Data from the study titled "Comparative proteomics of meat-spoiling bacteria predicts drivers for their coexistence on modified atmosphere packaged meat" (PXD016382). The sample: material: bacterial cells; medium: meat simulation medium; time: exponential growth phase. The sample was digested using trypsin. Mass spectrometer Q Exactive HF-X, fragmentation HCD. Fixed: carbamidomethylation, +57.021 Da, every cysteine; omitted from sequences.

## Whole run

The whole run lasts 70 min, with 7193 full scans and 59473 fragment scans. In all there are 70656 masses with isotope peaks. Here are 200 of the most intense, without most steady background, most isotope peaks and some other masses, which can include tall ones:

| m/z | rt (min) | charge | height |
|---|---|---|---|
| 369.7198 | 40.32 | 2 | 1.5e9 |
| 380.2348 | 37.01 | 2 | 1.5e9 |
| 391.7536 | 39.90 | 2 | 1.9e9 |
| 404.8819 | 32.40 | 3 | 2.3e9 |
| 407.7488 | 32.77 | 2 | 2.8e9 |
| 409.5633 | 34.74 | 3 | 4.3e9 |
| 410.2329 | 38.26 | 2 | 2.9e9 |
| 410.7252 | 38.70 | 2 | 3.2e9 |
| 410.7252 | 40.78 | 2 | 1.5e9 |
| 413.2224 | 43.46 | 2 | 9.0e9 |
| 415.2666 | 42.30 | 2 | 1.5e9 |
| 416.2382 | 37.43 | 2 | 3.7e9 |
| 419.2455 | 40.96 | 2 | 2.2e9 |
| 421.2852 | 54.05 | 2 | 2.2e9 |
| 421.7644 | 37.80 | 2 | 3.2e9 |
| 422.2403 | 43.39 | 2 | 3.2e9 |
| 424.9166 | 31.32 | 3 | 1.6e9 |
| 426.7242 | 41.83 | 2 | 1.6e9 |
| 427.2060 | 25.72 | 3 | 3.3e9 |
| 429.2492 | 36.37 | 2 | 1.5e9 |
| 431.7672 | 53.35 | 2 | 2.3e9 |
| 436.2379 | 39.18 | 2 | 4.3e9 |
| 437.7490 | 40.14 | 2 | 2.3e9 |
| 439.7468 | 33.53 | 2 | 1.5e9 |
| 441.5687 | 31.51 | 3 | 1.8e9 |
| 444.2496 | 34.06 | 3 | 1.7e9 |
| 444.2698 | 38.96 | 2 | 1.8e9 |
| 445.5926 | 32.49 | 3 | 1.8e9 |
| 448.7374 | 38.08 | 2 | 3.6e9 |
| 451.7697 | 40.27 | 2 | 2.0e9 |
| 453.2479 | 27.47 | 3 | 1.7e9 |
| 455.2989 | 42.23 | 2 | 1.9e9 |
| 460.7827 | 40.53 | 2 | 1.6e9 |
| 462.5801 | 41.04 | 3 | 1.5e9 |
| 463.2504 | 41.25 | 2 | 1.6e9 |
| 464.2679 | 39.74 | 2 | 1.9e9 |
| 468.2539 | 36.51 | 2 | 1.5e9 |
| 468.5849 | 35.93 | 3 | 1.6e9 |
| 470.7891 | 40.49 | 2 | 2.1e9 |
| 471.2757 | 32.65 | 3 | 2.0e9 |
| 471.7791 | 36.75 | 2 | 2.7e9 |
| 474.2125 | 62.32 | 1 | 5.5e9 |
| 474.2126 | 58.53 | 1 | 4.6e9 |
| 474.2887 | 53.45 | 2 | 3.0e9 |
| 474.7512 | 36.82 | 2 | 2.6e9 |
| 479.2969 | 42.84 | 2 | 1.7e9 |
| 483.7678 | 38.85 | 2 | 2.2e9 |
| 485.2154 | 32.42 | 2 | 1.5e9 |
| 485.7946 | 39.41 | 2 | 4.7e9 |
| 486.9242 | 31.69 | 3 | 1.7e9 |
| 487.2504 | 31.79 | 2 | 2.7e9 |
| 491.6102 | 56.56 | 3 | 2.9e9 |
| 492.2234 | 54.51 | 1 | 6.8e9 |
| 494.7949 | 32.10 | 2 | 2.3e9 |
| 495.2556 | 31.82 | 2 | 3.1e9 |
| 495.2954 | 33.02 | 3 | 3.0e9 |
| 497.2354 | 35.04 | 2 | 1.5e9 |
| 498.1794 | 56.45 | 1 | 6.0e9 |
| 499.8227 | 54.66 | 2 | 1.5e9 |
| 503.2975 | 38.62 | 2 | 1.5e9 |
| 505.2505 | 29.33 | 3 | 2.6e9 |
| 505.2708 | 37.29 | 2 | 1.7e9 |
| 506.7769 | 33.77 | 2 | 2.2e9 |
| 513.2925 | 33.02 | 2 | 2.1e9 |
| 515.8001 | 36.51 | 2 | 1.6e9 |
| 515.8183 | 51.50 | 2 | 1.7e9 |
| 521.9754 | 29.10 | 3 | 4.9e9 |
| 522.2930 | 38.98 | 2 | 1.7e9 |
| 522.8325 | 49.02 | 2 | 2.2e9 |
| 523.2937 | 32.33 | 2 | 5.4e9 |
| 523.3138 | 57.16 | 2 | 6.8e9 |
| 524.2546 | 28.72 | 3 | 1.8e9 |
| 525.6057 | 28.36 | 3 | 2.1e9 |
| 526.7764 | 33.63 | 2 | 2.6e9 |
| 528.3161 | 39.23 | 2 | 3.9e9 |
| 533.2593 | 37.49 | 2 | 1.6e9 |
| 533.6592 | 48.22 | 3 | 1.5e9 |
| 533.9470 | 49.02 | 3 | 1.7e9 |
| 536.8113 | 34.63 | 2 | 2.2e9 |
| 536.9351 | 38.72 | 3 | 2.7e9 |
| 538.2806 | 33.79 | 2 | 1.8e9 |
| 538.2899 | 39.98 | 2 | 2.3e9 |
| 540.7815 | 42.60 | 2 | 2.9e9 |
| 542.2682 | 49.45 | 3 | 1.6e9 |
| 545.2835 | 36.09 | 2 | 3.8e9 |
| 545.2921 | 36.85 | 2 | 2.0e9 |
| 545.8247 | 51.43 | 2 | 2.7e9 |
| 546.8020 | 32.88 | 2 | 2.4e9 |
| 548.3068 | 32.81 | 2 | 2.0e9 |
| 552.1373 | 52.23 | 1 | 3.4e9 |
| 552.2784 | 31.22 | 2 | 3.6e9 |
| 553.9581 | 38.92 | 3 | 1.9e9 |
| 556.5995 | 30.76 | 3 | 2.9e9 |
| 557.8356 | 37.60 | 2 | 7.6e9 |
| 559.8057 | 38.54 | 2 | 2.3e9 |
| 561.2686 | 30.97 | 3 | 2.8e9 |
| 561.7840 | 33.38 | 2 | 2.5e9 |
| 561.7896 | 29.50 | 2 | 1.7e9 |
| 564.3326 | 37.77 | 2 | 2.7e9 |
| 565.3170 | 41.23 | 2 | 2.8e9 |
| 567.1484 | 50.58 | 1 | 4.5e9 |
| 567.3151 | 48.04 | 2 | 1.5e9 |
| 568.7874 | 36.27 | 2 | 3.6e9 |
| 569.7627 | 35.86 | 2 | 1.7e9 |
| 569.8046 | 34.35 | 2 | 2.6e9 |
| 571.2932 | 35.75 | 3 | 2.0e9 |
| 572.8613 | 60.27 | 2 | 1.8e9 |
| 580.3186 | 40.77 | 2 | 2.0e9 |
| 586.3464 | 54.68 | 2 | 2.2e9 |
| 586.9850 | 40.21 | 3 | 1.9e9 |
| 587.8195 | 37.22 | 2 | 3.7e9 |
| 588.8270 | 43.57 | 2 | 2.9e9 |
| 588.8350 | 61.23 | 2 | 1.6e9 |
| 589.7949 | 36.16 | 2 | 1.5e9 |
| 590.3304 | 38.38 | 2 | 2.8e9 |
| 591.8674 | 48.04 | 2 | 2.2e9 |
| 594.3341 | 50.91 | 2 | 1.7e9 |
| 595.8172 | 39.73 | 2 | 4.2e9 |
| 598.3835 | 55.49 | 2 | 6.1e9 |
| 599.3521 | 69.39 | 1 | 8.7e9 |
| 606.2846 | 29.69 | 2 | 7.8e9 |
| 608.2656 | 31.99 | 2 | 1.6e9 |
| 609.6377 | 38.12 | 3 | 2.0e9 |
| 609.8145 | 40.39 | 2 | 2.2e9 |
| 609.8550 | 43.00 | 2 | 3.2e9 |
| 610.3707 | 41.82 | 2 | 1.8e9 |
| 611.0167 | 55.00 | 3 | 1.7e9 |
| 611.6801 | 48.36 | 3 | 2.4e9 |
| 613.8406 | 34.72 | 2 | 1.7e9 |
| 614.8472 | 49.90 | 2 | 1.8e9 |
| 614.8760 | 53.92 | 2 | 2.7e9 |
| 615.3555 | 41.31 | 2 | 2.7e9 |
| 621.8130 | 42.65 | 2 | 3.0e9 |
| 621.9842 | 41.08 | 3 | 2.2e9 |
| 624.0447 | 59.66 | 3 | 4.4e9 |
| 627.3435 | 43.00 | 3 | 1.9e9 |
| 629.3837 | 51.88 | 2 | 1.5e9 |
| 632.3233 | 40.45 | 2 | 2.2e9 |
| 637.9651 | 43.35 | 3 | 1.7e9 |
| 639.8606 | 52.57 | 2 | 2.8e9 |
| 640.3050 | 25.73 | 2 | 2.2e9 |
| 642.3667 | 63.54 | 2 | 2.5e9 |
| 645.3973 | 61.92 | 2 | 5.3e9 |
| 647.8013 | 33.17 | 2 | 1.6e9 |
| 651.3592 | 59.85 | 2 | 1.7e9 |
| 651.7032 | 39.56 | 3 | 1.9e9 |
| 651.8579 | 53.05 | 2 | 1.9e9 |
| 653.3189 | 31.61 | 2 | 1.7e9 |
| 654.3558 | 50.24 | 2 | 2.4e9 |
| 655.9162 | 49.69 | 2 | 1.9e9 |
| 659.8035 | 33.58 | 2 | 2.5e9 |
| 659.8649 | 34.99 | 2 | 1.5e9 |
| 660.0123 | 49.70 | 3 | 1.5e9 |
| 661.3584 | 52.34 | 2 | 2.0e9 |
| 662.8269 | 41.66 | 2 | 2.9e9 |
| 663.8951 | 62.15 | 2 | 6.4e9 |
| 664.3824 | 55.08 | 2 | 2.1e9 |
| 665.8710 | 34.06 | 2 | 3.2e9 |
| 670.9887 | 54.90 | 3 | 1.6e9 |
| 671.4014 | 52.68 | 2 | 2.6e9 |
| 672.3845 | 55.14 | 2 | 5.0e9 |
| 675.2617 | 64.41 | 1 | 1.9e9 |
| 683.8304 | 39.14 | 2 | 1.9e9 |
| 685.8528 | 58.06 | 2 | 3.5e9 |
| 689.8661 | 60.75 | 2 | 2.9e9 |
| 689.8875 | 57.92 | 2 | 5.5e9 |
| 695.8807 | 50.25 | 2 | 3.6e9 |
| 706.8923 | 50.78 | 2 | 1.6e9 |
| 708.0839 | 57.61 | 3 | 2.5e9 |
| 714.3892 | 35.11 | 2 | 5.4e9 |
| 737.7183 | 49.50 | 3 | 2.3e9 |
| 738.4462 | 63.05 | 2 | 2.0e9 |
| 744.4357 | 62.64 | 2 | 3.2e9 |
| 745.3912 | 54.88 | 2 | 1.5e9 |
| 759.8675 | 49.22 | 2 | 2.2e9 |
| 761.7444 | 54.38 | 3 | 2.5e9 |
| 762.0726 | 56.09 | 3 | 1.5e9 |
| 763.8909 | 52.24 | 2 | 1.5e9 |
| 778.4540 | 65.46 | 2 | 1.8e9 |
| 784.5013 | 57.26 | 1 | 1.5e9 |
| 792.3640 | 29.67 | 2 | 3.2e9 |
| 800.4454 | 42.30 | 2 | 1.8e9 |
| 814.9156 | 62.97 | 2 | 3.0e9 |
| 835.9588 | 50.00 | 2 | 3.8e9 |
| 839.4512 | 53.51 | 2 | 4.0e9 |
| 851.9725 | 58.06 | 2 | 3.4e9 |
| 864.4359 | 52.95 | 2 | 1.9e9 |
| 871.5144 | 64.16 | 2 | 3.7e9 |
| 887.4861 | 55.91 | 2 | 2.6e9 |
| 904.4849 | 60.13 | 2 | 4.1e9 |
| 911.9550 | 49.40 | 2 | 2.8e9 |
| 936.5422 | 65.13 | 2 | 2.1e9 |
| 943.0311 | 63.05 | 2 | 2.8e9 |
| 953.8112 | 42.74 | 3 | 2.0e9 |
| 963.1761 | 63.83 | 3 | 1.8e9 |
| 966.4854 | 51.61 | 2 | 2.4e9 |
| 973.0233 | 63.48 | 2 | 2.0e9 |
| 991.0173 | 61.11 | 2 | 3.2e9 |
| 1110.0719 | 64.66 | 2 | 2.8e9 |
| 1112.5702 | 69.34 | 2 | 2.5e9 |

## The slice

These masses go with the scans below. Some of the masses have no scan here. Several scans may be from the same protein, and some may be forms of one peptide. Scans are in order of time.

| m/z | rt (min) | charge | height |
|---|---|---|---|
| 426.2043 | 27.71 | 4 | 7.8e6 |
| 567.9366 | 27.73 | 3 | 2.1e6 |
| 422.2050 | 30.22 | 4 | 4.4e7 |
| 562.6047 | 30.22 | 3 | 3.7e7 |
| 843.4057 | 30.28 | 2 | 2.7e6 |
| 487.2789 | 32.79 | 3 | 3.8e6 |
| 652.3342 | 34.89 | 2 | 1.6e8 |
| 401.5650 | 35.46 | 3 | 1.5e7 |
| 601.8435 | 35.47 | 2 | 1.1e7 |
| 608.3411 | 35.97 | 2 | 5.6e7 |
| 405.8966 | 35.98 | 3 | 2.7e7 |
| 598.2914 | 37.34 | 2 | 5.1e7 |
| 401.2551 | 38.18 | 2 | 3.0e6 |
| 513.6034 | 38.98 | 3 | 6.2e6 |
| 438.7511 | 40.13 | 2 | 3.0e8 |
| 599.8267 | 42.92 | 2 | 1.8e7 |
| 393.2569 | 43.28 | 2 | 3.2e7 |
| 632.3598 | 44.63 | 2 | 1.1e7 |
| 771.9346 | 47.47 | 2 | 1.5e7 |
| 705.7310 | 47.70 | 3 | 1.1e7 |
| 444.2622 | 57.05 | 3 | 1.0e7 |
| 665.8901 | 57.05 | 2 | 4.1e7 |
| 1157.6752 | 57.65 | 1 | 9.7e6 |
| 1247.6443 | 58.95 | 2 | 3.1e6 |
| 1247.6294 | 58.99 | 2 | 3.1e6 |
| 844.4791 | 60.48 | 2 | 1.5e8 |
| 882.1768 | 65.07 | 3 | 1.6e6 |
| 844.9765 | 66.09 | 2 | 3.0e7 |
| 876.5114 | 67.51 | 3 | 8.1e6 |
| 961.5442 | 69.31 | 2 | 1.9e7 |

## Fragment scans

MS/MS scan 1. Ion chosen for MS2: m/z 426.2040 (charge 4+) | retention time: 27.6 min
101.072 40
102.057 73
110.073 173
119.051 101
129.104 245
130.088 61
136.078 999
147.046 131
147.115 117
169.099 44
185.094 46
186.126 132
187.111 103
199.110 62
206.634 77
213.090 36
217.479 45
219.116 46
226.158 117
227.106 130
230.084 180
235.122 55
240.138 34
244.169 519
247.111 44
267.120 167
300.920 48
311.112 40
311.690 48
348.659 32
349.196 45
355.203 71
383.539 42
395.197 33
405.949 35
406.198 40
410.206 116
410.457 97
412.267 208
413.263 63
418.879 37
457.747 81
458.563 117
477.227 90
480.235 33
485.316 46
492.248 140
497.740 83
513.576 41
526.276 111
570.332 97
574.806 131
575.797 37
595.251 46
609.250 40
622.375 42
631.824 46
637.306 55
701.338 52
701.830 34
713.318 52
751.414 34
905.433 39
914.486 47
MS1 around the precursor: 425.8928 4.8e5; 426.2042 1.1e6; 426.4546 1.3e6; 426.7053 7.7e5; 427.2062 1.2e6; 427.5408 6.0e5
Peak labels: 136.078 = Y immonium | 244.169 = y2 | 129.104 = y1-H2O | 110.073 = H immonium | 574.806 = y9++ | 226.158 = y2-H2O | 147.115 = y1 | 410.206 = precursor-CH4SO++++ | 526.276 = y8++ | 410.457 = precursor-CH4SO++++ M+1 | 457.747 = y7++ | 102.057 = E immonium | 355.203 = y3-NH3 | 130.088 = y1-NH3 | 235.122 = PH internal | 311.690 = y5++ | 914.486 = y7 | 631.824 = y10++ | 485.316 = y4 | 247.111 = b2-CH4SO | 383.539 = y9+++ | 622.375 = y5 | 513.576 = y12+++ | 311.112 = b2 | 101.072 = Q immonium | 609.250 = b9++ | 751.414 = y6
Peptide: YM(+15.99)ENPHYEHIQPK 99%
Protein: DEAD-box ATP-dependent RNA helicase CshB (cshB, A0A2R8A1F1)

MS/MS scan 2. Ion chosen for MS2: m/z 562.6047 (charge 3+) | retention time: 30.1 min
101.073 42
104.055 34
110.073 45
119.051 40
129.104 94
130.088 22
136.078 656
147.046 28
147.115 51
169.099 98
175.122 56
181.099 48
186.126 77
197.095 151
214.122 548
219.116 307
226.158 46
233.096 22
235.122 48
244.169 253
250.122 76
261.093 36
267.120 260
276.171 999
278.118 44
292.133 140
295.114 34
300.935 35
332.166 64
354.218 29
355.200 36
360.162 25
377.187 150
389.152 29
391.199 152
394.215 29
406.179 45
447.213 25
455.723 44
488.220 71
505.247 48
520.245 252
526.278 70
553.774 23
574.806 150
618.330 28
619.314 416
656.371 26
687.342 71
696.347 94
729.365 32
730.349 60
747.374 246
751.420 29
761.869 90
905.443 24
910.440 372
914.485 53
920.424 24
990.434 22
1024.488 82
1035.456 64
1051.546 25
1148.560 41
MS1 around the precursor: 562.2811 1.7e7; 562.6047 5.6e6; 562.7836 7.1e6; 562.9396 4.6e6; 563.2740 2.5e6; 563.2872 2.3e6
Compared with scan 1, the neutral mass is about 15.99 Da lighter. The peaks in common include that scan's y1, y2, y6, y7, y8++ and y9++. Moved by the same mass: scan 1's b2 to 295.114.
Peak labels: 136.078 = Y immonium | 267.120 = a2 | 244.169 = y2 | 574.806 = y9++ | 696.347 = y11++ | 129.104 = y1-H2O | 761.869 = y12++ | 687.342 = y11-H2O++ | 526.278 = y8++ | 914.485 = y7 | 147.115 = y1 | 226.158 = y2-H2O | 110.073 = H immonium | 101.073 = Q immonium | 355.200 = y3-NH3 | 104.055 = M immonium | 295.114 = b2 | 751.420 = y6 | 354.218 = y3-H2O | 1051.546 = y8 | 130.088 = y1-NH3
Peptide: YMENPHYEHIQPK 99%
Protein: DEAD-box ATP-dependent RNA helicase CshB (cshB, A0A2R8A1F1)

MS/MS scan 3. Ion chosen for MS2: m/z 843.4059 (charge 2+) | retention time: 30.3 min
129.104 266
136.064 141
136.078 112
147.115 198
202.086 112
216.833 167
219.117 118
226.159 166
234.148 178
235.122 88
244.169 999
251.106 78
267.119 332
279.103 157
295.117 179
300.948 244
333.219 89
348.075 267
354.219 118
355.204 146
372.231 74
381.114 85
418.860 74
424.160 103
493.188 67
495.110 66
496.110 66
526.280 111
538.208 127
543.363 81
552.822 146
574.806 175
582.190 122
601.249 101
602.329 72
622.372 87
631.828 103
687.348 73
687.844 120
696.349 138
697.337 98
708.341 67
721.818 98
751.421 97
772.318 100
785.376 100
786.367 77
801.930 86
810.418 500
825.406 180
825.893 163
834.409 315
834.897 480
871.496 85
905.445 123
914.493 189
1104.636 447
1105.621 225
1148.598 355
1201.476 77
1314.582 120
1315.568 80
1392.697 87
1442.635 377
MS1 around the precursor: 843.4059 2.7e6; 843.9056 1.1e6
Same neutral mass as scan 2, in a different charge state and at about the same time. Shared peaks include scan 2's b2, y1, y2, y6, y7, y8++, y9++ and y11++.
Peak labels: 244.169 = y2 | 834.897 = precursor-NH3++ | 1442.635 = b11 | 1148.598 = y9 | 267.119 = a2 | 834.409 = precursor-H2O++ | 129.104 = y1-H2O | 147.115 = y1 | 914.493 = y7 | 295.117 = b2 | 574.806 = y9++ | 226.159 = y2-H2O | 355.204 = y3-NH3 | 696.349 = y11++ | 538.208 = b4 | 1314.582 = b10 | 687.844 = y11-NH3++ | 354.219 = y3-H2O | 136.078 = Y immonium | 526.280 = y8++ | 631.828 = y10++ | 424.160 = b3 | 601.249 = b9++ | 772.318 = b6 | 721.818 = b11++ | 751.421 = y6 | 622.372 = y5 | 1201.476 = b9 | 372.231 = y3 | 687.348 = y11-H2O++
Peptide: YMENPHYEHIQPK 99%
Protein: DEAD-box ATP-dependent RNA helicase CshB (cshB, A0A2R8A1F1)

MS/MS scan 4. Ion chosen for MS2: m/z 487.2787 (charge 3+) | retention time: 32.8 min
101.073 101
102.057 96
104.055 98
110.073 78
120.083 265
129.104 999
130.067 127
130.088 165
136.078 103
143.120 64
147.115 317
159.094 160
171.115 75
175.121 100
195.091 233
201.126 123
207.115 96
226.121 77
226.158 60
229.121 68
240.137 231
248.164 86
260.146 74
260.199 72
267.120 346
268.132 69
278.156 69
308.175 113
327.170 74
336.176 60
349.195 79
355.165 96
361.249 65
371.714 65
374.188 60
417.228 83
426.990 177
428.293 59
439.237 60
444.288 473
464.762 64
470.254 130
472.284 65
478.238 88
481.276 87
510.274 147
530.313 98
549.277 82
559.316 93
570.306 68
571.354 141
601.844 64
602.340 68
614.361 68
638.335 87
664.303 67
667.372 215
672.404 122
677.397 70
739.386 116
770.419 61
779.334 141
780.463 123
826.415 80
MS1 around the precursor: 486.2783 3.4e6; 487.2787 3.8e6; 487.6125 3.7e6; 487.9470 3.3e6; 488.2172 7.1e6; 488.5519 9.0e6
Peak labels: 129.104 = y1-H2O | 444.288 = y4 | 147.115 = y1 | 240.137 = b2-H2O | 130.088 = y1-NH3 | 672.404 = y6 | 102.057 = a1 | 559.316 = y5 | 481.276 = precursor-H2O+++ | 260.199 = y2 | 602.340 = y11++ M+1 | 601.844 = y11++ | 770.419 = b7-H2O | 336.176 = b6-H2O++
Peptide: EKTSKDVLDPSLK 99%
Protein: DEAD-box ATP-dependent RNA helicase CshB (cshB, A0A2R8A1F1)
Probably co-isolated: FSTQAYTR/2 at m/z 487.25, with 175.121 = y1 | 439.237 = y3 | 510.274 = y4 | 638.335 = y5 | 739.386 = y6 | 826.415 = y7

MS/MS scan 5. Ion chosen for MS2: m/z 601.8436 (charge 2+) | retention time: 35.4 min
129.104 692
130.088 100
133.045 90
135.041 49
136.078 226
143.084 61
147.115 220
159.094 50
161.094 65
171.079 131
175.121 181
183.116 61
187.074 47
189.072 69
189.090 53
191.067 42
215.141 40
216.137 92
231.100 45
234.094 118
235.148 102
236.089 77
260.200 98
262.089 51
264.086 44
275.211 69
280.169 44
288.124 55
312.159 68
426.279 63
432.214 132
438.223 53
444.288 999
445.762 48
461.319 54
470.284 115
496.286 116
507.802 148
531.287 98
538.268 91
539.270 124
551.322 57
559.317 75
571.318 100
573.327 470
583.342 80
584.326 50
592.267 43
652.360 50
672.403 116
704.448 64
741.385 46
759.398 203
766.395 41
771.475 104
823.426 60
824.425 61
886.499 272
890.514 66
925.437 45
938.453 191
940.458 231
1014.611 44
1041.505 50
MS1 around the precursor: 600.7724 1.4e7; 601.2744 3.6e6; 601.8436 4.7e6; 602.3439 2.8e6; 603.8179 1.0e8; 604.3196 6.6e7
Against scan 4, this peptide measures about 257.14 Da lighter. The peaks in common include scan 4's y1, y2, y4, y5 and y6.
Peak labels: 444.288 = y4 | 129.104 = y1-H2O | 886.499 = y8 | 147.115 = y1 | 759.398 = b7 | 507.802 = y9++ | 432.214 = b4 | 171.079 = b2-H2O | 672.403 = y6 | 771.475 = y7 | 130.088 = y1-NH3 | 531.287 = b5 | 260.200 = y2 | 559.317 = y5 | 161.094 = a2 | 426.279 = y4-H2O | 551.322 = y10++ | 189.090 = b2 | 741.385 = b7-H2O
Peptide: TSKDVLDPSLK 99%
Protein: DEAD-box ATP-dependent RNA helicase CshB (cshB, A0A2R8A1F1)

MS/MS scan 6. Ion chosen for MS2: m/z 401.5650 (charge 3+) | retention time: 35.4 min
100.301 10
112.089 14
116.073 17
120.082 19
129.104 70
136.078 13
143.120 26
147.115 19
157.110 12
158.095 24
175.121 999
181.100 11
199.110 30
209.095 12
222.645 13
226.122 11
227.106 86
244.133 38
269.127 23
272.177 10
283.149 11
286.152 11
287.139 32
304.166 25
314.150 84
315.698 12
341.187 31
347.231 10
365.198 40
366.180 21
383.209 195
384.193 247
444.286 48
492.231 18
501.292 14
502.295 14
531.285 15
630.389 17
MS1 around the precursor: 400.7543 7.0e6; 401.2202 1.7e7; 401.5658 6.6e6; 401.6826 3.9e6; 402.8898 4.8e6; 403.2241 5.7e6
Same neutral mass as scan 5, at another charge and at about the same time. The peaks in common include scan 5's b5, y1 and y4.
Peak labels: 129.104 = y1-H2O | 444.286 = y4 | 147.115 = y1 | 531.285 = b5 | 222.645 = y4++ | 347.231 = y3
Peptide: TSKDVLDPSLK 90%
Protein: DEAD-box ATP-dependent RNA helicase CshB (cshB, A0A2R8A1F1)

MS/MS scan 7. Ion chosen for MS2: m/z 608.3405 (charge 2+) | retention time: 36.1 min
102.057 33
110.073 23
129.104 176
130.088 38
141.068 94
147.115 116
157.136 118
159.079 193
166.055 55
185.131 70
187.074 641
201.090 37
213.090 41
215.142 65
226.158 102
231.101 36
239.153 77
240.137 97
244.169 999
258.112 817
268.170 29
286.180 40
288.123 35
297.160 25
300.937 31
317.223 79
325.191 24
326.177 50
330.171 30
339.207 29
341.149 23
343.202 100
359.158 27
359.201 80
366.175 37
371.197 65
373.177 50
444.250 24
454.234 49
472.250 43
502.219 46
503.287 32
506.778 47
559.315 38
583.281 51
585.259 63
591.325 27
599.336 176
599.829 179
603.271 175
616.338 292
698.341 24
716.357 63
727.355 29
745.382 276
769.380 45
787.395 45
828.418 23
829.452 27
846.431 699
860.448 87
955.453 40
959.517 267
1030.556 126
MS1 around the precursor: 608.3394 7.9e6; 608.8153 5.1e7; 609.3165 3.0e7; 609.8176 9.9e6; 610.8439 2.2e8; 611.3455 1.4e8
Peak labels: 959.517 = y9 | 599.829 = precursor-NH3++ | 129.104 = y1-H2O | 599.336 = precursor-H2O++ | 147.115 = y1 | 240.137 = b2-NH3 | 860.448 = y8 | 317.223 = y3 | 239.153 = b2-H2O | 583.281 = b5-NH3 | 454.234 = b4-NH3 | 130.088 = y1-NH3 | 102.057 = E immonium | 503.287 = y5 | 339.207 = b3-NH3
Peptide: QKVDELADGLK 99%
Protein: DEAD-box ATP-dependent RNA helicase CshB (cshB, A0A2R8A1F1)

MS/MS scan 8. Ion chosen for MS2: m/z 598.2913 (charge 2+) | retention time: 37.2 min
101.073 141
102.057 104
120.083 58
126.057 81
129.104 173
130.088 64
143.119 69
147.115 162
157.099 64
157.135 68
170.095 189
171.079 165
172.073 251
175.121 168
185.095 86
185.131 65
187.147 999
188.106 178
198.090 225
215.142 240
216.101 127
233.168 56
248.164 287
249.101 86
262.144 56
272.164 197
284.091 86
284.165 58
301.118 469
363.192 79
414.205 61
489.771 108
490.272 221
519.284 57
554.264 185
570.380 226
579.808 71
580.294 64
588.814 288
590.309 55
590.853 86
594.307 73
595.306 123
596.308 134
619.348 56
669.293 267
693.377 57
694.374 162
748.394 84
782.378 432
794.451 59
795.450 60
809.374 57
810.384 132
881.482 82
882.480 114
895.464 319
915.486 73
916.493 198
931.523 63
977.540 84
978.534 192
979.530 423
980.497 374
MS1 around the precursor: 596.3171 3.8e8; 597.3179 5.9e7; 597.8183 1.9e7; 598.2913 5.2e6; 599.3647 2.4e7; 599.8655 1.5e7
Peak labels: 301.118 = b3 | 782.378 = y6 | 895.464 = y7 | 669.293 = y5 | 172.073 = b2 | 554.264 = y4 | 175.121 = y1 | 102.057 = E immonium | 284.091 = b3-NH3 | 414.205 = b4
Peptide: NGEIIDTYDR 99%
Protein: DEAD-box ATP-dependent RNA helicase CshB (cshB, A0A2R8A1F1)

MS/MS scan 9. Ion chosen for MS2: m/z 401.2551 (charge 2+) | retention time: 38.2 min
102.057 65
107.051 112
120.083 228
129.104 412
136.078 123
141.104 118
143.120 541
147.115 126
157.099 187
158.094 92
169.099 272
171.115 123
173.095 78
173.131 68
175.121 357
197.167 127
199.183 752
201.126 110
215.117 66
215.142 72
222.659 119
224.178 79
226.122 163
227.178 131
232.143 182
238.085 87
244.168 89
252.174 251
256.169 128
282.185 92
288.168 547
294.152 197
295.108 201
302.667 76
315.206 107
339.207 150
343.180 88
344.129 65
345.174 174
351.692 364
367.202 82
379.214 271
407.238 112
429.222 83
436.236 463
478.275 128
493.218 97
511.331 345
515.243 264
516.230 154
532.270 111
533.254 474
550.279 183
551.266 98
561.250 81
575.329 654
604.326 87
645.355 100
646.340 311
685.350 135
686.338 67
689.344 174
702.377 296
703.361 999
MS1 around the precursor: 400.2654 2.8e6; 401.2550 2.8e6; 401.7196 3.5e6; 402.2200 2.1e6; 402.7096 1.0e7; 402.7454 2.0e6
Peak labels: 199.183 = a2 | 575.329 = y5 | 288.168 = y5++ | 129.104 = y1-H2O | 511.331 = y5-CH4SO | 294.152 = y2 | 227.178 = b2 | 478.275 = y4 | 256.169 = y5-CH4SO++ | 147.115 = y1 | 407.238 = y3 | 282.185 = IPA internal | 429.222 = PAIM(+15.99) internal
Peptide: LIPAIM(+15.99)K 99%
Protein: DEAD-box ATP-dependent RNA helicase CshB (cshB, A0A2R8A1F1)

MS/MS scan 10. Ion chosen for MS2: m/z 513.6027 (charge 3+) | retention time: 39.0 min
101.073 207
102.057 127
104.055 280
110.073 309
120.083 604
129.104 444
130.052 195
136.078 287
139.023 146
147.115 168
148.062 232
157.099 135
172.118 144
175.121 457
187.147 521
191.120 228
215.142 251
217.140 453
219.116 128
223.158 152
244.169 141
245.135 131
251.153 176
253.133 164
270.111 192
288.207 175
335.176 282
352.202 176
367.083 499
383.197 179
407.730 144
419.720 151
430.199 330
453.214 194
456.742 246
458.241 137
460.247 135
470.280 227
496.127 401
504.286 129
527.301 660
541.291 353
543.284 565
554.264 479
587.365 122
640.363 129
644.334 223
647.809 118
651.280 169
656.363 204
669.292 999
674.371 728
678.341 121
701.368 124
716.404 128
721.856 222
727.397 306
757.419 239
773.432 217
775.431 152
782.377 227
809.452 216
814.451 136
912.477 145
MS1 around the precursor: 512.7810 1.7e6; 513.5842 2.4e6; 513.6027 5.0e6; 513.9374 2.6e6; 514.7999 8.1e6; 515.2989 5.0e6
Compared with scan 8, this peptide measures about 343.22 Da heavier. Recurring here: that scan's y1, y4, y5 and y6. Shifted by that mass: that scan's b3 to 644.334 (b6 here), b4 to 757.419 (b7 here).
Peak labels: 669.292 = y5 | 187.147 = a2 | 554.264 = y4 | 175.121 = y1 | 430.199 = KN(+0.98)GE internal | 136.078 = Y immonium | 215.142 = b2 | 757.419 = b7 | 782.377 = y6 | 644.334 = b6 | 453.214 = y3 | 651.280 = y5-H2O | 102.057 = E immonium
Peptide: TIKN(+0.98)GEIIDTYDR 90%
Protein: DEAD-box ATP-dependent RNA helicase CshB (cshB, A0A2R8A1F1)

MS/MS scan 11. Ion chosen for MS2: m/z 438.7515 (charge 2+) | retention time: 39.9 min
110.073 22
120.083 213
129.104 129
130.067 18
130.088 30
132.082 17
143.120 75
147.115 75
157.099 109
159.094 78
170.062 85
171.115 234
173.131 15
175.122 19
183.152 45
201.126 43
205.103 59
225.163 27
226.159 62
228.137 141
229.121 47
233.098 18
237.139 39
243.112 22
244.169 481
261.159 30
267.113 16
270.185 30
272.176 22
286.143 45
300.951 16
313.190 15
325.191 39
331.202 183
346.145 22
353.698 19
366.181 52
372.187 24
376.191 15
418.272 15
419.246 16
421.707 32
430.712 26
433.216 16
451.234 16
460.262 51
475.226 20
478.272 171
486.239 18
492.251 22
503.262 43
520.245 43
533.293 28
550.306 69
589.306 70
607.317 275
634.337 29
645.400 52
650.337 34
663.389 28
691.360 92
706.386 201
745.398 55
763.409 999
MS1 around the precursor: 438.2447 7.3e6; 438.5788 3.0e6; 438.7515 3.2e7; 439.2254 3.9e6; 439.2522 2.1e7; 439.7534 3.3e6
Peak labels: 763.409 = y7 | 244.169 = y2 | 607.317 = y5 | 171.115 = b2 | 120.083 = F immonium | 706.386 = y6 | 331.202 = y3 | 478.272 = y4 | 129.104 = y1-H2O | 157.099 = GV internal | 143.120 = a2 | 147.115 = y1 | 589.306 = y5-H2O | 226.159 = y2-H2O | 745.398 = y7-H2O | 460.262 = y4-H2O | 229.121 = VE internal | 286.143 = GVE internal | 201.126 = VE-CO internal | 270.185 = b3 | 130.088 = y1-NH3 | 353.698 = y6++ | 433.216 = GVEF internal | 313.190 = y3-H2O | 376.191 = VEF internal
Peptide: IGVEFSPK 99%
Protein: DEAD-box ATP-dependent RNA helicase CshB (cshB, A0A2R8A1F1)
Probably co-isolated: WGTNFPR/2 at m/z 439.23, with 175.122 = y1 | 272.176 = y2 | 419.246 = y3 | 533.293 = y4 | 634.337 = y5 | 691.360 = y6

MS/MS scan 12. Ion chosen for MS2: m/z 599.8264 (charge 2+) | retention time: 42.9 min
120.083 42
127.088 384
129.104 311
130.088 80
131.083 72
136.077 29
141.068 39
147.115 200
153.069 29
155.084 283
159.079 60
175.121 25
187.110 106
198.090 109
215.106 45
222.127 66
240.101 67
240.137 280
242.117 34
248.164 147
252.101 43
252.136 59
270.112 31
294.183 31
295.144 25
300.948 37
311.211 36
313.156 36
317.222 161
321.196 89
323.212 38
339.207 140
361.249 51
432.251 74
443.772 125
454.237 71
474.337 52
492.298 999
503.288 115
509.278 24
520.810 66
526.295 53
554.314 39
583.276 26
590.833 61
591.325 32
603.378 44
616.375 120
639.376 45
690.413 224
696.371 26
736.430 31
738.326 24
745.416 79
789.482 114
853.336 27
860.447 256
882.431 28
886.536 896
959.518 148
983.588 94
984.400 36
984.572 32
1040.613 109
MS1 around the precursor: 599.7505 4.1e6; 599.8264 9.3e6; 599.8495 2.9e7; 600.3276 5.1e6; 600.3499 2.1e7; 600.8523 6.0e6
Relative to scan 7, this peptide measures about 17.03 Da lighter. Recurring here: that scan's y1, y3, y5, y8 and y9.
Peak labels: 129.104 = y1-H2O | 240.137 = b2 | 860.447 = y8 | 147.115 = y1 | 317.222 = y3 | 959.518 = y9 | 339.207 = b3 | 616.375 = y6 | 503.288 = y5 | 321.196 = b3-H2O | 130.088 = y1-NH3 | 745.416 = y7 | 432.251 = y4 | 454.237 = b4 | 222.127 = b2-H2O | 311.211 = a3 | 882.431 = b8 | 696.371 = b6 | 583.276 = b5
Peptide: (-17.03)-QKVDELADGLK 99%
Protein: DEAD-box ATP-dependent RNA helicase CshB (cshB, A0A2R8A1F1)

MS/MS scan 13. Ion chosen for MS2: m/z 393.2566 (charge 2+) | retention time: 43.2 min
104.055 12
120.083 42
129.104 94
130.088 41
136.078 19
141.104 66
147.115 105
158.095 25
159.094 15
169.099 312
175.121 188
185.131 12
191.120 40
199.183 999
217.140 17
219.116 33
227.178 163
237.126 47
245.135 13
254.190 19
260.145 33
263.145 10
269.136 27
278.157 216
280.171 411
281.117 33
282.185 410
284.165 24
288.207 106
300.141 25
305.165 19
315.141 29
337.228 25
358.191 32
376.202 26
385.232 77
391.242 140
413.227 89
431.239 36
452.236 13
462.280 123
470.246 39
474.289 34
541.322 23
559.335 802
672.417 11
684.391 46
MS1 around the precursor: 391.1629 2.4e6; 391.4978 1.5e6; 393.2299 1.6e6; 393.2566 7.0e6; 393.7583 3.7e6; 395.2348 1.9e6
Against scan 9, this peptide measures about 16.00 Da lighter. The peaks in common include that scan's b2 and y1. Moved by the same mass, divided by the ion's charge: scan 9's y2 to 278.157, y3 to 391.242, y4 to 462.280, y5 to 559.335, y5++ to 280.171.
Peak labels: 199.183 = a2 | 559.335 = y5 | 280.171 = y5++ | 282.185 = IPA internal | 169.099 = PA internal | 278.157 = y2 | 227.178 = b2 | 391.242 = y3 | 462.280 = y4 | 147.115 = y1 | 129.104 = y1-H2O | 413.227 = PAIM internal | 141.104 = PA-CO internal | 130.088 = y1-NH3 | 260.145 = y2-H2O | 217.140 = IM-CO internal | 245.135 = IM internal | 185.131 = AI internal | 104.055 = M immonium | 672.417 = y6
Peptide: LIPAIMK 99%
Protein: DEAD-box ATP-dependent RNA helicase CshB (cshB, A0A2R8A1F1)

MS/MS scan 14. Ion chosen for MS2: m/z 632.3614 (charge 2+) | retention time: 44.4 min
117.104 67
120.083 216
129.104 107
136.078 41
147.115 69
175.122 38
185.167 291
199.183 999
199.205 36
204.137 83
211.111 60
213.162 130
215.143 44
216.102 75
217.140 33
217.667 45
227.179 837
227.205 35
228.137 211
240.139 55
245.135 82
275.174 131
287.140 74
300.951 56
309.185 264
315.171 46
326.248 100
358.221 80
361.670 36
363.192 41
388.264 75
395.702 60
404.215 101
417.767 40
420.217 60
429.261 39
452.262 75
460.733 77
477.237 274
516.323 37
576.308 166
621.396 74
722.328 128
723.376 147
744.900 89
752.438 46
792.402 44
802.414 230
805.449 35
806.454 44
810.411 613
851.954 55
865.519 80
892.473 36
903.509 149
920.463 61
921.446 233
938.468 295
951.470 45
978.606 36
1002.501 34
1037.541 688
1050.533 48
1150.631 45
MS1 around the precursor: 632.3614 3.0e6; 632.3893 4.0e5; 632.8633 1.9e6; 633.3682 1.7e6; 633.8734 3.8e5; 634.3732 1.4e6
Peak labels: 199.183 = a2 | 227.179 = b2 | 1037.541 = y10 | 810.411 = y8 | 938.468 = y9 | 185.167 = IV-CO internal | 477.237 = y5 | 921.446 = y9-NH3 | 120.083 = F immonium | 228.137 = VQ internal | 576.308 = y6 | 723.376 = y7 | 213.162 = IV internal | 129.104 = y1-H2O | 326.248 = b3 | 460.733 = y9-H2O++ | 216.102 = QS internal | 147.115 = y1 | 920.463 = y9-H2O | 420.217 = y4 | 315.171 = VQS internal | 1150.631 = y11 | 792.402 = y8-H2O | 363.192 = y3
Peptide: IIVQSFVGGTDK 99%
Protein: DEAD-box ATP-dependent RNA helicase CshB (cshB, A0A2R8A1F1)

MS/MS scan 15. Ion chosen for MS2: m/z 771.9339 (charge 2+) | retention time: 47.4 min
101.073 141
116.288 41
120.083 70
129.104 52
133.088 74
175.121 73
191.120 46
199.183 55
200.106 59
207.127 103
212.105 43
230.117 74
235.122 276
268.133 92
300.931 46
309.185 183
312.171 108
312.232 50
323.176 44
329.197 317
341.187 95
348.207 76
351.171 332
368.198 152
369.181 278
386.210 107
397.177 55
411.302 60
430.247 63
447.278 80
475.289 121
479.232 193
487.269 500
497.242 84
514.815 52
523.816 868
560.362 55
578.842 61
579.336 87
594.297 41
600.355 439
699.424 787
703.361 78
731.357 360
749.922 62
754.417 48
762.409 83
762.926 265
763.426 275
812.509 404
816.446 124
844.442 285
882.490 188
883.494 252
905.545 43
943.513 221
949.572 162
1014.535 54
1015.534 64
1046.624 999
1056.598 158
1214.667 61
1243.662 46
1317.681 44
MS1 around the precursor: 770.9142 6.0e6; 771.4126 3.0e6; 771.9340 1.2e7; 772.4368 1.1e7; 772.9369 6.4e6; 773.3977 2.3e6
Peak labels: 1046.624 = y10 | 523.816 = y10++ | 699.424 = y7 | 487.269 = y5 | 600.355 = y6 | 812.509 = y8 | 731.357 = b7 | 351.171 = b4-H2O | 329.197 = y3 | 844.442 = b8 | 369.181 = b4 | 235.122 = PH internal | 763.426 = precursor-NH3++ | 762.926 = precursor-H2O++ | 943.513 = b9 | 479.232 = b5-H2O | 949.572 = y9 | 1056.598 = b10 | 101.073 = Q immonium | 816.446 = a8 | 475.289 = y9++ | 312.171 = y3-NH3 | 207.127 = PH-CO internal | 341.187 = a4 | 268.133 = b3 | 579.336 = y11-NH3++ | 497.242 = b5 | 447.278 = PHIV internal | 703.361 = a7 | 348.207 = PHI internal | 230.117 = TQ internal | 175.121 = y1 | 430.247 = y4 | 578.842 = y11-H2O++ | 1214.667 = b12 | 560.362 = PHIVI internal | 514.815 = y10-H2O++ | 212.105 = TQ-H2O internal | 594.297 = b6
Peptide: LN(-17.03)GTQPHIVIGTPGR 45%; LNGTQ(-17.03)PHIVIGTPGR 30%; anything else 25%
Too few site-determining ions to place the modification firmly.
Protein: DEAD-box ATP-dependent RNA helicase CshB (cshB, A0A2R8A1F1), if the peptide is right

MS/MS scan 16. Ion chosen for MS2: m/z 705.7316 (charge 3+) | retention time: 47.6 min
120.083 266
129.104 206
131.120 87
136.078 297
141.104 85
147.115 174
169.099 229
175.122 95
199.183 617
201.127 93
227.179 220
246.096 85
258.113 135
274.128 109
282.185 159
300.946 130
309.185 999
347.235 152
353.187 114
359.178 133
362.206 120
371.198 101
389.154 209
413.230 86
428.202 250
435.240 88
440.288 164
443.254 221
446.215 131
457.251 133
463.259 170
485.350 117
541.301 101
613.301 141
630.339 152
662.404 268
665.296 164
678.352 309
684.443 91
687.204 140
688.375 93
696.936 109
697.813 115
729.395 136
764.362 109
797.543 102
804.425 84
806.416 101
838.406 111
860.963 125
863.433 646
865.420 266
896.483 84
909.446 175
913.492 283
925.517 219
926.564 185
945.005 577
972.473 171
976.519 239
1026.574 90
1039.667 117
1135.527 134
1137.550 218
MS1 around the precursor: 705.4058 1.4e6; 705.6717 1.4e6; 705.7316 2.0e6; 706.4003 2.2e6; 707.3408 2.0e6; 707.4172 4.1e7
Against scan 13, this peptide measures about 1329.67 Da heavier. The peaks in common include that scan's b2 and y1. Moved by the same mass, divided by the ion's charge: that scan's y5++ to 945.005 (y19++ here).
Peak labels: 863.433 = y9 | 199.183 = a2 | 945.005 = y19++ | 678.352 = y7 | 976.519 = y10 | 227.179 = b2 | 129.104 = y1-H2O | 147.115 = y1 | 463.259 = y5 | 282.185 = IPA internal | 630.339 = y19+++ | 446.215 = MKGE internal | 860.963 = y17++ | 362.206 = y4 | 806.416 = y8 | 413.230 = PAIM internal | 896.483 = y18++ | 804.425 = y16++
Peptide: LIPAIMKGESVIGQSQTGTGK 99%
Protein: DEAD-box ATP-dependent RNA helicase CshB (cshB, A0A2R8A1F1)

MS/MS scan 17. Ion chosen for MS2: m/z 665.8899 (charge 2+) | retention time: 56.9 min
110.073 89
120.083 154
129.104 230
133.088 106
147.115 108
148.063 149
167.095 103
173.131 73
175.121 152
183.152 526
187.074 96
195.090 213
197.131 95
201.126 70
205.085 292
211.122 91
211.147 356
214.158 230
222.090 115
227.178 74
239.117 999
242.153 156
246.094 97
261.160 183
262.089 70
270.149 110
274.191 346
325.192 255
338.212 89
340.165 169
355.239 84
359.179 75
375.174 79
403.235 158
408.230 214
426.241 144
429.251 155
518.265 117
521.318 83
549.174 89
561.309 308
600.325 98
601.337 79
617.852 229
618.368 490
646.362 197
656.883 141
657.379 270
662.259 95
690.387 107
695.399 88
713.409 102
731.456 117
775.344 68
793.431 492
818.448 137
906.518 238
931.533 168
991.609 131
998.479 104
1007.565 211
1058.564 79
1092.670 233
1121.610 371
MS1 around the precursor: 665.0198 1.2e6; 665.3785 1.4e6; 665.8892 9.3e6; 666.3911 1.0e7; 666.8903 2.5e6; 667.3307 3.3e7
Peak labels: 239.117 = b2 | 618.368 = y5 | 657.379 = precursor-NH3++ | 1092.670 = y9 | 129.104 = y1-H2O | 408.230 = y3 | 261.160 = y2 | 340.165 = b3 | 120.083 = F immonium | 656.883 = precursor-H2O++ | 991.609 = y8 | 731.456 = y6 | 147.115 = y1 | 713.409 = b6 | 600.325 = b5 | 211.122 = a2 | 110.073 = H immonium | 695.399 = b6-H2O | 521.318 = y4 | 601.337 = y5-NH3
Peptide: THTFLLPLFNK 99%
Protein: DEAD-box ATP-dependent RNA helicase CshB (cshB, A0A2R8A1F1)

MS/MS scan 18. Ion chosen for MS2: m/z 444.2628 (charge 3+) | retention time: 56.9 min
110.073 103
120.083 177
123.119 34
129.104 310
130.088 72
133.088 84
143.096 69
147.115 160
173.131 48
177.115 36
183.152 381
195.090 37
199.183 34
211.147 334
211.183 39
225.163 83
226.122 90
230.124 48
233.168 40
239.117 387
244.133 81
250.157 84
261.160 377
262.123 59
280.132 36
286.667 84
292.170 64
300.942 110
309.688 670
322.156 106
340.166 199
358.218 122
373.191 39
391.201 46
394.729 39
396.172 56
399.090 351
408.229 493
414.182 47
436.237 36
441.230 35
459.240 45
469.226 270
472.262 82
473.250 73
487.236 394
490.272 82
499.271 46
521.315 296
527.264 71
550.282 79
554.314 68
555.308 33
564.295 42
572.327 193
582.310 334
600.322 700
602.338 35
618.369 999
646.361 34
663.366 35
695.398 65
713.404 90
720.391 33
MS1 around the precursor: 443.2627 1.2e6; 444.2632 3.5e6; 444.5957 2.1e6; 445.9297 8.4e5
Same neutral mass as scan 17, at another charge and at about the same time. The peaks in common include scan 17's b3, b5, b6, y1, y2, y3, y4 and y5.
Peak labels: 618.369 = y5 | 600.322 = b5 | 309.688 = y5++ | 408.229 = y3 | 487.236 = b4 | 239.117 = b2 | 183.152 = LP-CO internal | 261.160 = y2 | 211.147 = LP internal | 582.310 = b5-H2O | 129.104 = y1-H2O | 521.315 = y4 | 469.226 = b4-H2O | 340.166 = b3 | 572.327 = a5 | 120.083 = F immonium | 147.115 = y1 | 358.218 = PLF internal | 322.156 = b3-H2O | 110.073 = H immonium | 713.404 = b6 | 472.262 = PLFN internal | 244.133 = y2-NH3 | 130.088 = y1-NH3 | 695.398 = b6-H2O | 262.123 = FN internal | 499.271 = HTFL internal | 391.201 = y3-NH3 | 459.240 = a4
Peptide: THTFLLPLFNK 99%
Protein: DEAD-box ATP-dependent RNA helicase CshB (cshB, A0A2R8A1F1)

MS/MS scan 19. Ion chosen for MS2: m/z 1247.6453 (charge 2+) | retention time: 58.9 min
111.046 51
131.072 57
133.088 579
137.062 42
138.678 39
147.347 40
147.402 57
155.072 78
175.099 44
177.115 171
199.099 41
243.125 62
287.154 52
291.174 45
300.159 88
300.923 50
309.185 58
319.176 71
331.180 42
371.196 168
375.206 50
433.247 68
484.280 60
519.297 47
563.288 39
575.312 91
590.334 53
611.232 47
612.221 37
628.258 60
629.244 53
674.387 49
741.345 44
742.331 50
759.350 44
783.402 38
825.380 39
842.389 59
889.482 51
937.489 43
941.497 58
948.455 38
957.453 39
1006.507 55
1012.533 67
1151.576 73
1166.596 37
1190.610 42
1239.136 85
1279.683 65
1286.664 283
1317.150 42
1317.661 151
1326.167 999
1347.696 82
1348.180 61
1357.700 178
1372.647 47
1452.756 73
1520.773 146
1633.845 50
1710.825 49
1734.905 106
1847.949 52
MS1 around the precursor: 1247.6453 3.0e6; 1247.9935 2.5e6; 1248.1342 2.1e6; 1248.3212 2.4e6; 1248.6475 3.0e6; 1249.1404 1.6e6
Peak labels: 1286.664 = y12 | 1357.700 = y13 | 1520.773 = y14 | 1734.905 = y16 | 575.312 = y5 | 300.159 = ADI internal | 628.258 = b7-H2O | 842.389 = b9-H2O | 629.244 = b7-NH3 | 1847.949 = y17 | 742.331 = b8-NH3 | 1633.845 = y15 | 674.387 = y6 | 741.345 = b8-H2O | 759.350 = b8
Peptide: NGMNGTAITLYAPSDEALVADIEK picked at isotope +1 90%
Protein: DEAD-box ATP-dependent RNA helicase CshB (cshB, A0A2R8A1F1)

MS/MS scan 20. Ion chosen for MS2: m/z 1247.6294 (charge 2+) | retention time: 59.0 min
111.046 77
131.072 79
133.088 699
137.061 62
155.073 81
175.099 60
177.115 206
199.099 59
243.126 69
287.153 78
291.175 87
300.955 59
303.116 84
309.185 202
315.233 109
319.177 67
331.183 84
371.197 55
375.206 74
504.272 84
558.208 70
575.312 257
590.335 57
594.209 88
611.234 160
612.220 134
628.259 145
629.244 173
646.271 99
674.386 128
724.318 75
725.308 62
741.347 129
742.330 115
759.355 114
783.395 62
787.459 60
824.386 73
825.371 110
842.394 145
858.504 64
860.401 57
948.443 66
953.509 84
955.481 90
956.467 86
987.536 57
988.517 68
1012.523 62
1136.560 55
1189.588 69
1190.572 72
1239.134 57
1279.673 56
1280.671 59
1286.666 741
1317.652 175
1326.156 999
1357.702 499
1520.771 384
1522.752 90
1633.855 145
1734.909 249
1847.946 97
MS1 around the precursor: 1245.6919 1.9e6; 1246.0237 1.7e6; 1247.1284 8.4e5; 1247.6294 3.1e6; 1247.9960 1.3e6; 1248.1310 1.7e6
Peak labels: 1286.666 = y12 | 1357.702 = y13 | 1520.771 = y14 | 575.312 = y5 | 1734.909 = y16 | 629.244 = b7-NH3 | 1633.855 = y15 | 842.394 = b9-H2O | 628.259 = b7-H2O | 741.347 = b8-H2O | 674.386 = y6 | 742.330 = b8-NH3 | 759.355 = b8 | 646.271 = b7 | 955.481 = b10-H2O | 956.467 = b10-NH3 | 303.116 = b3 | 504.272 = y4 | 1190.572 = b12-NH3 | 558.208 = b6-NH3 | 858.504 = y8 | 787.459 = y7 | 860.401 = b9 | 987.536 = y9 | 1136.560 = b11
Peptide: NGMNGTAITLYAPSDEALVADIEK picked at isotope +1 99%
Protein: DEAD-box ATP-dependent RNA helicase CshB (cshB, A0A2R8A1F1)

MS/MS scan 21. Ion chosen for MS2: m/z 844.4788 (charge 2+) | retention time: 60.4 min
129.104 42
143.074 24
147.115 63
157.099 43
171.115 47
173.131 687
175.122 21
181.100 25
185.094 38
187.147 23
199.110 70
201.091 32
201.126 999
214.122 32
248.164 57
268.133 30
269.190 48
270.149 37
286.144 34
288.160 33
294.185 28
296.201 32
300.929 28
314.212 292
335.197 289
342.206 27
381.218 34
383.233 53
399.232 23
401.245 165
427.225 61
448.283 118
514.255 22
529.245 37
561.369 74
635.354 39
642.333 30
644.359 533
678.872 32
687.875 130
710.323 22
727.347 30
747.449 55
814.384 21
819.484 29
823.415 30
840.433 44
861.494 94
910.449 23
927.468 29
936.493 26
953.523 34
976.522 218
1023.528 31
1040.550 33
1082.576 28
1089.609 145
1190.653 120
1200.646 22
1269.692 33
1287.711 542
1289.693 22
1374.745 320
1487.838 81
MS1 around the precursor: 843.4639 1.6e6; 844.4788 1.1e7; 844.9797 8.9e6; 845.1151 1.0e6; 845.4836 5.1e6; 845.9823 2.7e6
Peak labels: 201.126 = b2 | 173.131 = a2 | 1287.711 = y11 | 644.359 = y11++ | 1374.745 = y12 | 314.212 = b3 | 335.197 = y3 | 976.522 = y8 | 401.245 = b4 | 1089.609 = y9 | 687.875 = y12++ | 1190.653 = y10 | 448.283 = y4 | 861.494 = y7 | 1487.838 = y13 | 561.369 = y5 | 199.110 = PT internal | 147.115 = y1 | 427.225 = PTID internal | 248.164 = y2 | 747.449 = y6 | 383.233 = b4-H2O | 171.115 = PT-CO internal | 157.099 = SP-CO internal | 129.104 = y1-H2O | 635.354 = y11-H2O++ | 185.094 = SP internal | 529.245 = IDNW internal | 286.144 = SPT internal | 1269.692 = y11-H2O | 296.201 = b3-H2O | 678.872 = y12-H2O++ | 268.133 = SPT-H2O internal | 727.347 = PTIDNW internal | 181.100 = PT-H2O internal | 399.232 = ISPT internal
Peptide: SIISPTIDNWLISTK 99%
Protein: DEAD-box ATP-dependent RNA helicase CshB (cshB, A0A2R8A1F1)

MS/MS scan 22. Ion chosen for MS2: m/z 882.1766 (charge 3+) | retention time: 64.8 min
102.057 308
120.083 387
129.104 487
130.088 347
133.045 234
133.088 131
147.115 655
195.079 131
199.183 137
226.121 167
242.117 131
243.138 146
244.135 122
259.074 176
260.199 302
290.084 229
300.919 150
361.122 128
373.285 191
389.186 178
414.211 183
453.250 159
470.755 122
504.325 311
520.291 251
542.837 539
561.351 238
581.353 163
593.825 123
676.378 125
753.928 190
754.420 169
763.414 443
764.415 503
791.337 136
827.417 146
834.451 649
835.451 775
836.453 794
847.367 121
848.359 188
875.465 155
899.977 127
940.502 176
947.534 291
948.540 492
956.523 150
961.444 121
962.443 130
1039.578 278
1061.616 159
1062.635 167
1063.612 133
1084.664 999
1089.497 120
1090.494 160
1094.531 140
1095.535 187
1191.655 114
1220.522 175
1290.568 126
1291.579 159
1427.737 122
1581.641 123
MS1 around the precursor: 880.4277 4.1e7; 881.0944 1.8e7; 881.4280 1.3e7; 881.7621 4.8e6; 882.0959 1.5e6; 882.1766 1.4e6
Peak labels: 1084.664 = y9 | 147.115 = y1 | 542.837 = y9++ | 764.415 = b7-CH4SO M+1 | 129.104 = y1-H2O | 763.414 = b7-CH4SO | 120.083 = F immonium | 130.088 = y1-NH3 | 504.325 = y4 | 260.199 = y2 | 1039.578 = b9 | 940.502 = b8 | 453.250 = IPQN internal | 827.417 = b7
Peptide: LPNNLQM(+15.99)LVFSATIPQNLKPFLK picked at isotope +2 90%
Protein: DEAD-box ATP-dependent RNA helicase CshB (cshB, A0A2R8A1F1)

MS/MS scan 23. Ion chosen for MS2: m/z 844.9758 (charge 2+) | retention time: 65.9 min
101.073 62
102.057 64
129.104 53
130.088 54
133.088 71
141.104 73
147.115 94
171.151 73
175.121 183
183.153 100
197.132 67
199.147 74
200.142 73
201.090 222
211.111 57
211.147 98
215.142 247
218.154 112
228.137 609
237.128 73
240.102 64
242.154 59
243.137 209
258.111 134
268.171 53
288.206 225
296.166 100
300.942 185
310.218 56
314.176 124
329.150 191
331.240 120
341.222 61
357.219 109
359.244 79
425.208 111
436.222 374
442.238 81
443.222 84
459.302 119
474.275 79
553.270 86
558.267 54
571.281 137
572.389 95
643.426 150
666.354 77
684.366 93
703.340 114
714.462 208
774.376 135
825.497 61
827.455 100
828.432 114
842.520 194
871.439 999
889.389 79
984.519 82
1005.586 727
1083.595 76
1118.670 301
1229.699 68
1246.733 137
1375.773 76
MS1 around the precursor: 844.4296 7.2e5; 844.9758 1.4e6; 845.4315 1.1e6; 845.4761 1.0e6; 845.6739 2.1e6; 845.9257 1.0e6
Peak labels: 1005.586 = y9 | 1118.670 = y10 | 215.142 = a2 | 243.137 = b2 | 714.462 = y7 | 842.520 = y8 | 329.150 = AEQ internal | 643.426 = y6 | 1246.733 = y11 | 571.281 = b5 | 314.176 = b3 | 331.240 = y3 | 459.302 = y4 | 218.154 = y2 | 425.208 = b4-H2O | 296.166 = b3-H2O | 572.389 = y5 | 147.115 = y1 | 684.366 = b6 | 553.270 = b5-H2O | 443.222 = b4 | 442.238 = LAEQ internal | 666.354 = b6-H2O | 1375.773 = y12 | 200.142 = y2-H2O | 1229.699 = y11-NH3 | 102.057 = a1 | 101.073 = Q immonium | 825.497 = y8-NH3 | 130.088 = y1-NH3 | 129.104 = y1-H2O
Peptide: ELAEQIYQAALQLAK 99%
Protein: DEAD-box ATP-dependent RNA helicase CshB (cshB, A0A2R8A1F1)

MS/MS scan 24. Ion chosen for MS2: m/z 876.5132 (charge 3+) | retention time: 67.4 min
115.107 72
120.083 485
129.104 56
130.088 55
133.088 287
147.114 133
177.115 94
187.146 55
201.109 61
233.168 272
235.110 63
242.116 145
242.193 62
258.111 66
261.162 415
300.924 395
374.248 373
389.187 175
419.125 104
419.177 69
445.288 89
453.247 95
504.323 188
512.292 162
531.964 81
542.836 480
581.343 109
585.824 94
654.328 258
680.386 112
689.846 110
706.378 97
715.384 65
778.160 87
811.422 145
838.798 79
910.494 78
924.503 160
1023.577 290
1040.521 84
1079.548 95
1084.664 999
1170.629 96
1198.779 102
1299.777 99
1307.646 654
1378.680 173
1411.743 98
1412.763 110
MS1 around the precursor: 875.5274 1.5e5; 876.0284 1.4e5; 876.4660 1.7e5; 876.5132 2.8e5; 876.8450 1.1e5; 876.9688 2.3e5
Peak labels: 1084.664 = y9 | 120.083 = F immonium | 542.836 = y9++ | 1023.577 = b9 | 504.323 = y4 | 924.503 = b8 | 811.422 = b7 | 147.114 = y1 | 680.386 = b6 | 581.343 = PQNLK internal | 1411.743 = b13-H2O | 453.247 = IPQN internal | 129.104 = y1-H2O | 130.088 = y1-NH3
Peptide: LPNNLQMLVFSATIPQNLKPFLK picked at isotope +1 90%
Protein: DEAD-box ATP-dependent RNA helicase CshB (cshB, A0A2R8A1F1)

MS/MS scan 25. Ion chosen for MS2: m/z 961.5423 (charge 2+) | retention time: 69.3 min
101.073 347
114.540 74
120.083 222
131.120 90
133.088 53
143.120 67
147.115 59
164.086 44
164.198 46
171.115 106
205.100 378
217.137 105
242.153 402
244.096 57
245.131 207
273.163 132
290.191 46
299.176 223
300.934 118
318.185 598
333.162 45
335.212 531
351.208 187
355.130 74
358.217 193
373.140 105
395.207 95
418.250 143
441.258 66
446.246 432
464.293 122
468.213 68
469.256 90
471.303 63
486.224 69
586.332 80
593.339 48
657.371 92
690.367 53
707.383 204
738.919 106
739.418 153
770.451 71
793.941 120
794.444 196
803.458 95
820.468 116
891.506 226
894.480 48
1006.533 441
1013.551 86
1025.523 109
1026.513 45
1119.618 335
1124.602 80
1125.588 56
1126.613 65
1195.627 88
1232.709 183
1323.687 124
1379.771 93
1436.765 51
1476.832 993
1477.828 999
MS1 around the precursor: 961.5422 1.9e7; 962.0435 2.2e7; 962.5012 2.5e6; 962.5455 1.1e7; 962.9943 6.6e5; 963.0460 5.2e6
Peak labels: 1477.828 = y13 M+1 | 1476.832 = y13 | 318.185 = b3 | 1006.533 = y9 | 446.246 = b4 | 242.153 = LQ internal | 205.100 = b2 | 101.073 = Q immonium | 1119.618 = y10 | 891.506 = y8 | 299.176 = GLQ internal | 120.083 = F immonium | 245.131 = PF internal | 707.383 = y6 | 794.444 = y14-H2O++ M+1 | 358.217 = PFL internal | 351.208 = y3 | 1232.709 = y11 | 739.418 = y13++ M+1 | 418.250 = a4 | 464.293 = y4 | 793.941 = y14-H2O++ | 820.468 = y7 | 738.919 = y13++ | 171.115 = GL internal | 217.137 = PF-CO internal | 803.458 = b7 | 1379.771 = y12 | 657.371 = PFLIDA internal | 1013.551 = b9-H2O | 586.332 = PFLID internal | 143.120 = GL-CO internal | 471.303 = PFLI internal | 147.115 = y1 | 244.096 = NE internal | 690.367 = b6 | 593.339 = y5 | 290.191 = a3
Peptide: FGLQPFLIDAINEIGFK 99%
Protein: DEAD-box ATP-dependent RNA helicase CshB (cshB, A0A2R8A1F1)

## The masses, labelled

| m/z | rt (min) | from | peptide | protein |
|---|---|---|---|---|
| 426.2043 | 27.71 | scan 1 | YM(+15.99)ENPHYEHIQPK | cshB |
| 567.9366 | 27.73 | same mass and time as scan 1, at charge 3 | YM(+15.99)ENPHYEHIQPK | cshB |
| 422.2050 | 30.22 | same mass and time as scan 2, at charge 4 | YMENPHYEHIQPK | cshB |
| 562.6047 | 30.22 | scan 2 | YMENPHYEHIQPK | cshB |
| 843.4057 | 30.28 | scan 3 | YMENPHYEHIQPK | cshB |
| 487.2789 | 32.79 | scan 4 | EKTSKDVLDPSLK | cshB |
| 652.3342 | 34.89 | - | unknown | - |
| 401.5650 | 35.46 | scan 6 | TSKDVLDPSLK | cshB |
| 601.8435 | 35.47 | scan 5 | TSKDVLDPSLK | cshB |
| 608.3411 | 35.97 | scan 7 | QKVDELADGLK | cshB |
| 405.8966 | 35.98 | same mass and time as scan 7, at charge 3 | QKVDELADGLK | cshB |
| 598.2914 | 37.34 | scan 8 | NGEIIDTYDR | cshB |
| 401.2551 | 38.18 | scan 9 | LIPAIM(+15.99)K | cshB |
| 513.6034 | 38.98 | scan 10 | TIKN(+0.98)GEIIDTYDR | cshB |
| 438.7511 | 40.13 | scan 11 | IGVEFSPK | cshB |
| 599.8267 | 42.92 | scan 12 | (-17.03)-QKVDELADGLK | cshB |
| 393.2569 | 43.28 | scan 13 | LIPAIMK | cshB |
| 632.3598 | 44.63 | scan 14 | IIVQSFVGGTDK | cshB |
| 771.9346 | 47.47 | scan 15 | LN(-17.03)GTQPHIVIGTPGR (only a guess) | cshB, if the peptide is right |
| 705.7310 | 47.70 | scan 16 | LIPAIMKGESVIGQSQTGTGK | cshB |
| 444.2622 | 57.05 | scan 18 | THTFLLPLFNK | cshB |
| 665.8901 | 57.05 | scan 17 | THTFLLPLFNK | cshB |
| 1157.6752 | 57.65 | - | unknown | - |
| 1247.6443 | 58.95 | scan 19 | NGMNGTAITLYAPSDEALVADIEK picked at isotope +1 | cshB |
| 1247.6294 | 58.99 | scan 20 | NGMNGTAITLYAPSDEALVADIEK picked at isotope +1 | cshB |
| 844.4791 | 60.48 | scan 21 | SIISPTIDNWLISTK | cshB |
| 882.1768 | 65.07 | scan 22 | LPNNLQM(+15.99)LVFSATIPQNLKPFLK picked at isotope +2 | cshB |
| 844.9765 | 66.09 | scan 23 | ELAEQIYQAALQLAK | cshB |
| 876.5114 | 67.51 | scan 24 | LPNNLQMLVFSATIPQNLKPFLK picked at isotope +1 | cshB |
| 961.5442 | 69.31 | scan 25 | FGLQPFLIDAINEIGFK | cshB |

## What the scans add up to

- Scans 1, 2, 3, 4, 5, 6, 7, 8, 9, 10, 11, 12, 13, 14, 16, 17, 18, 19, 20, 21, 22, 23, 24 and 25: 16 peptides of DEAD-box ATP-dependent RNA helicase CshB (cshB, A0A2R8A1F1). These scans cover residues 8-24, 33-64, 82-96, 102-113, 176-198, 200-227, 255-265, 338-382 and 389-401 of its 449 residues. Scan 15 may belong here too.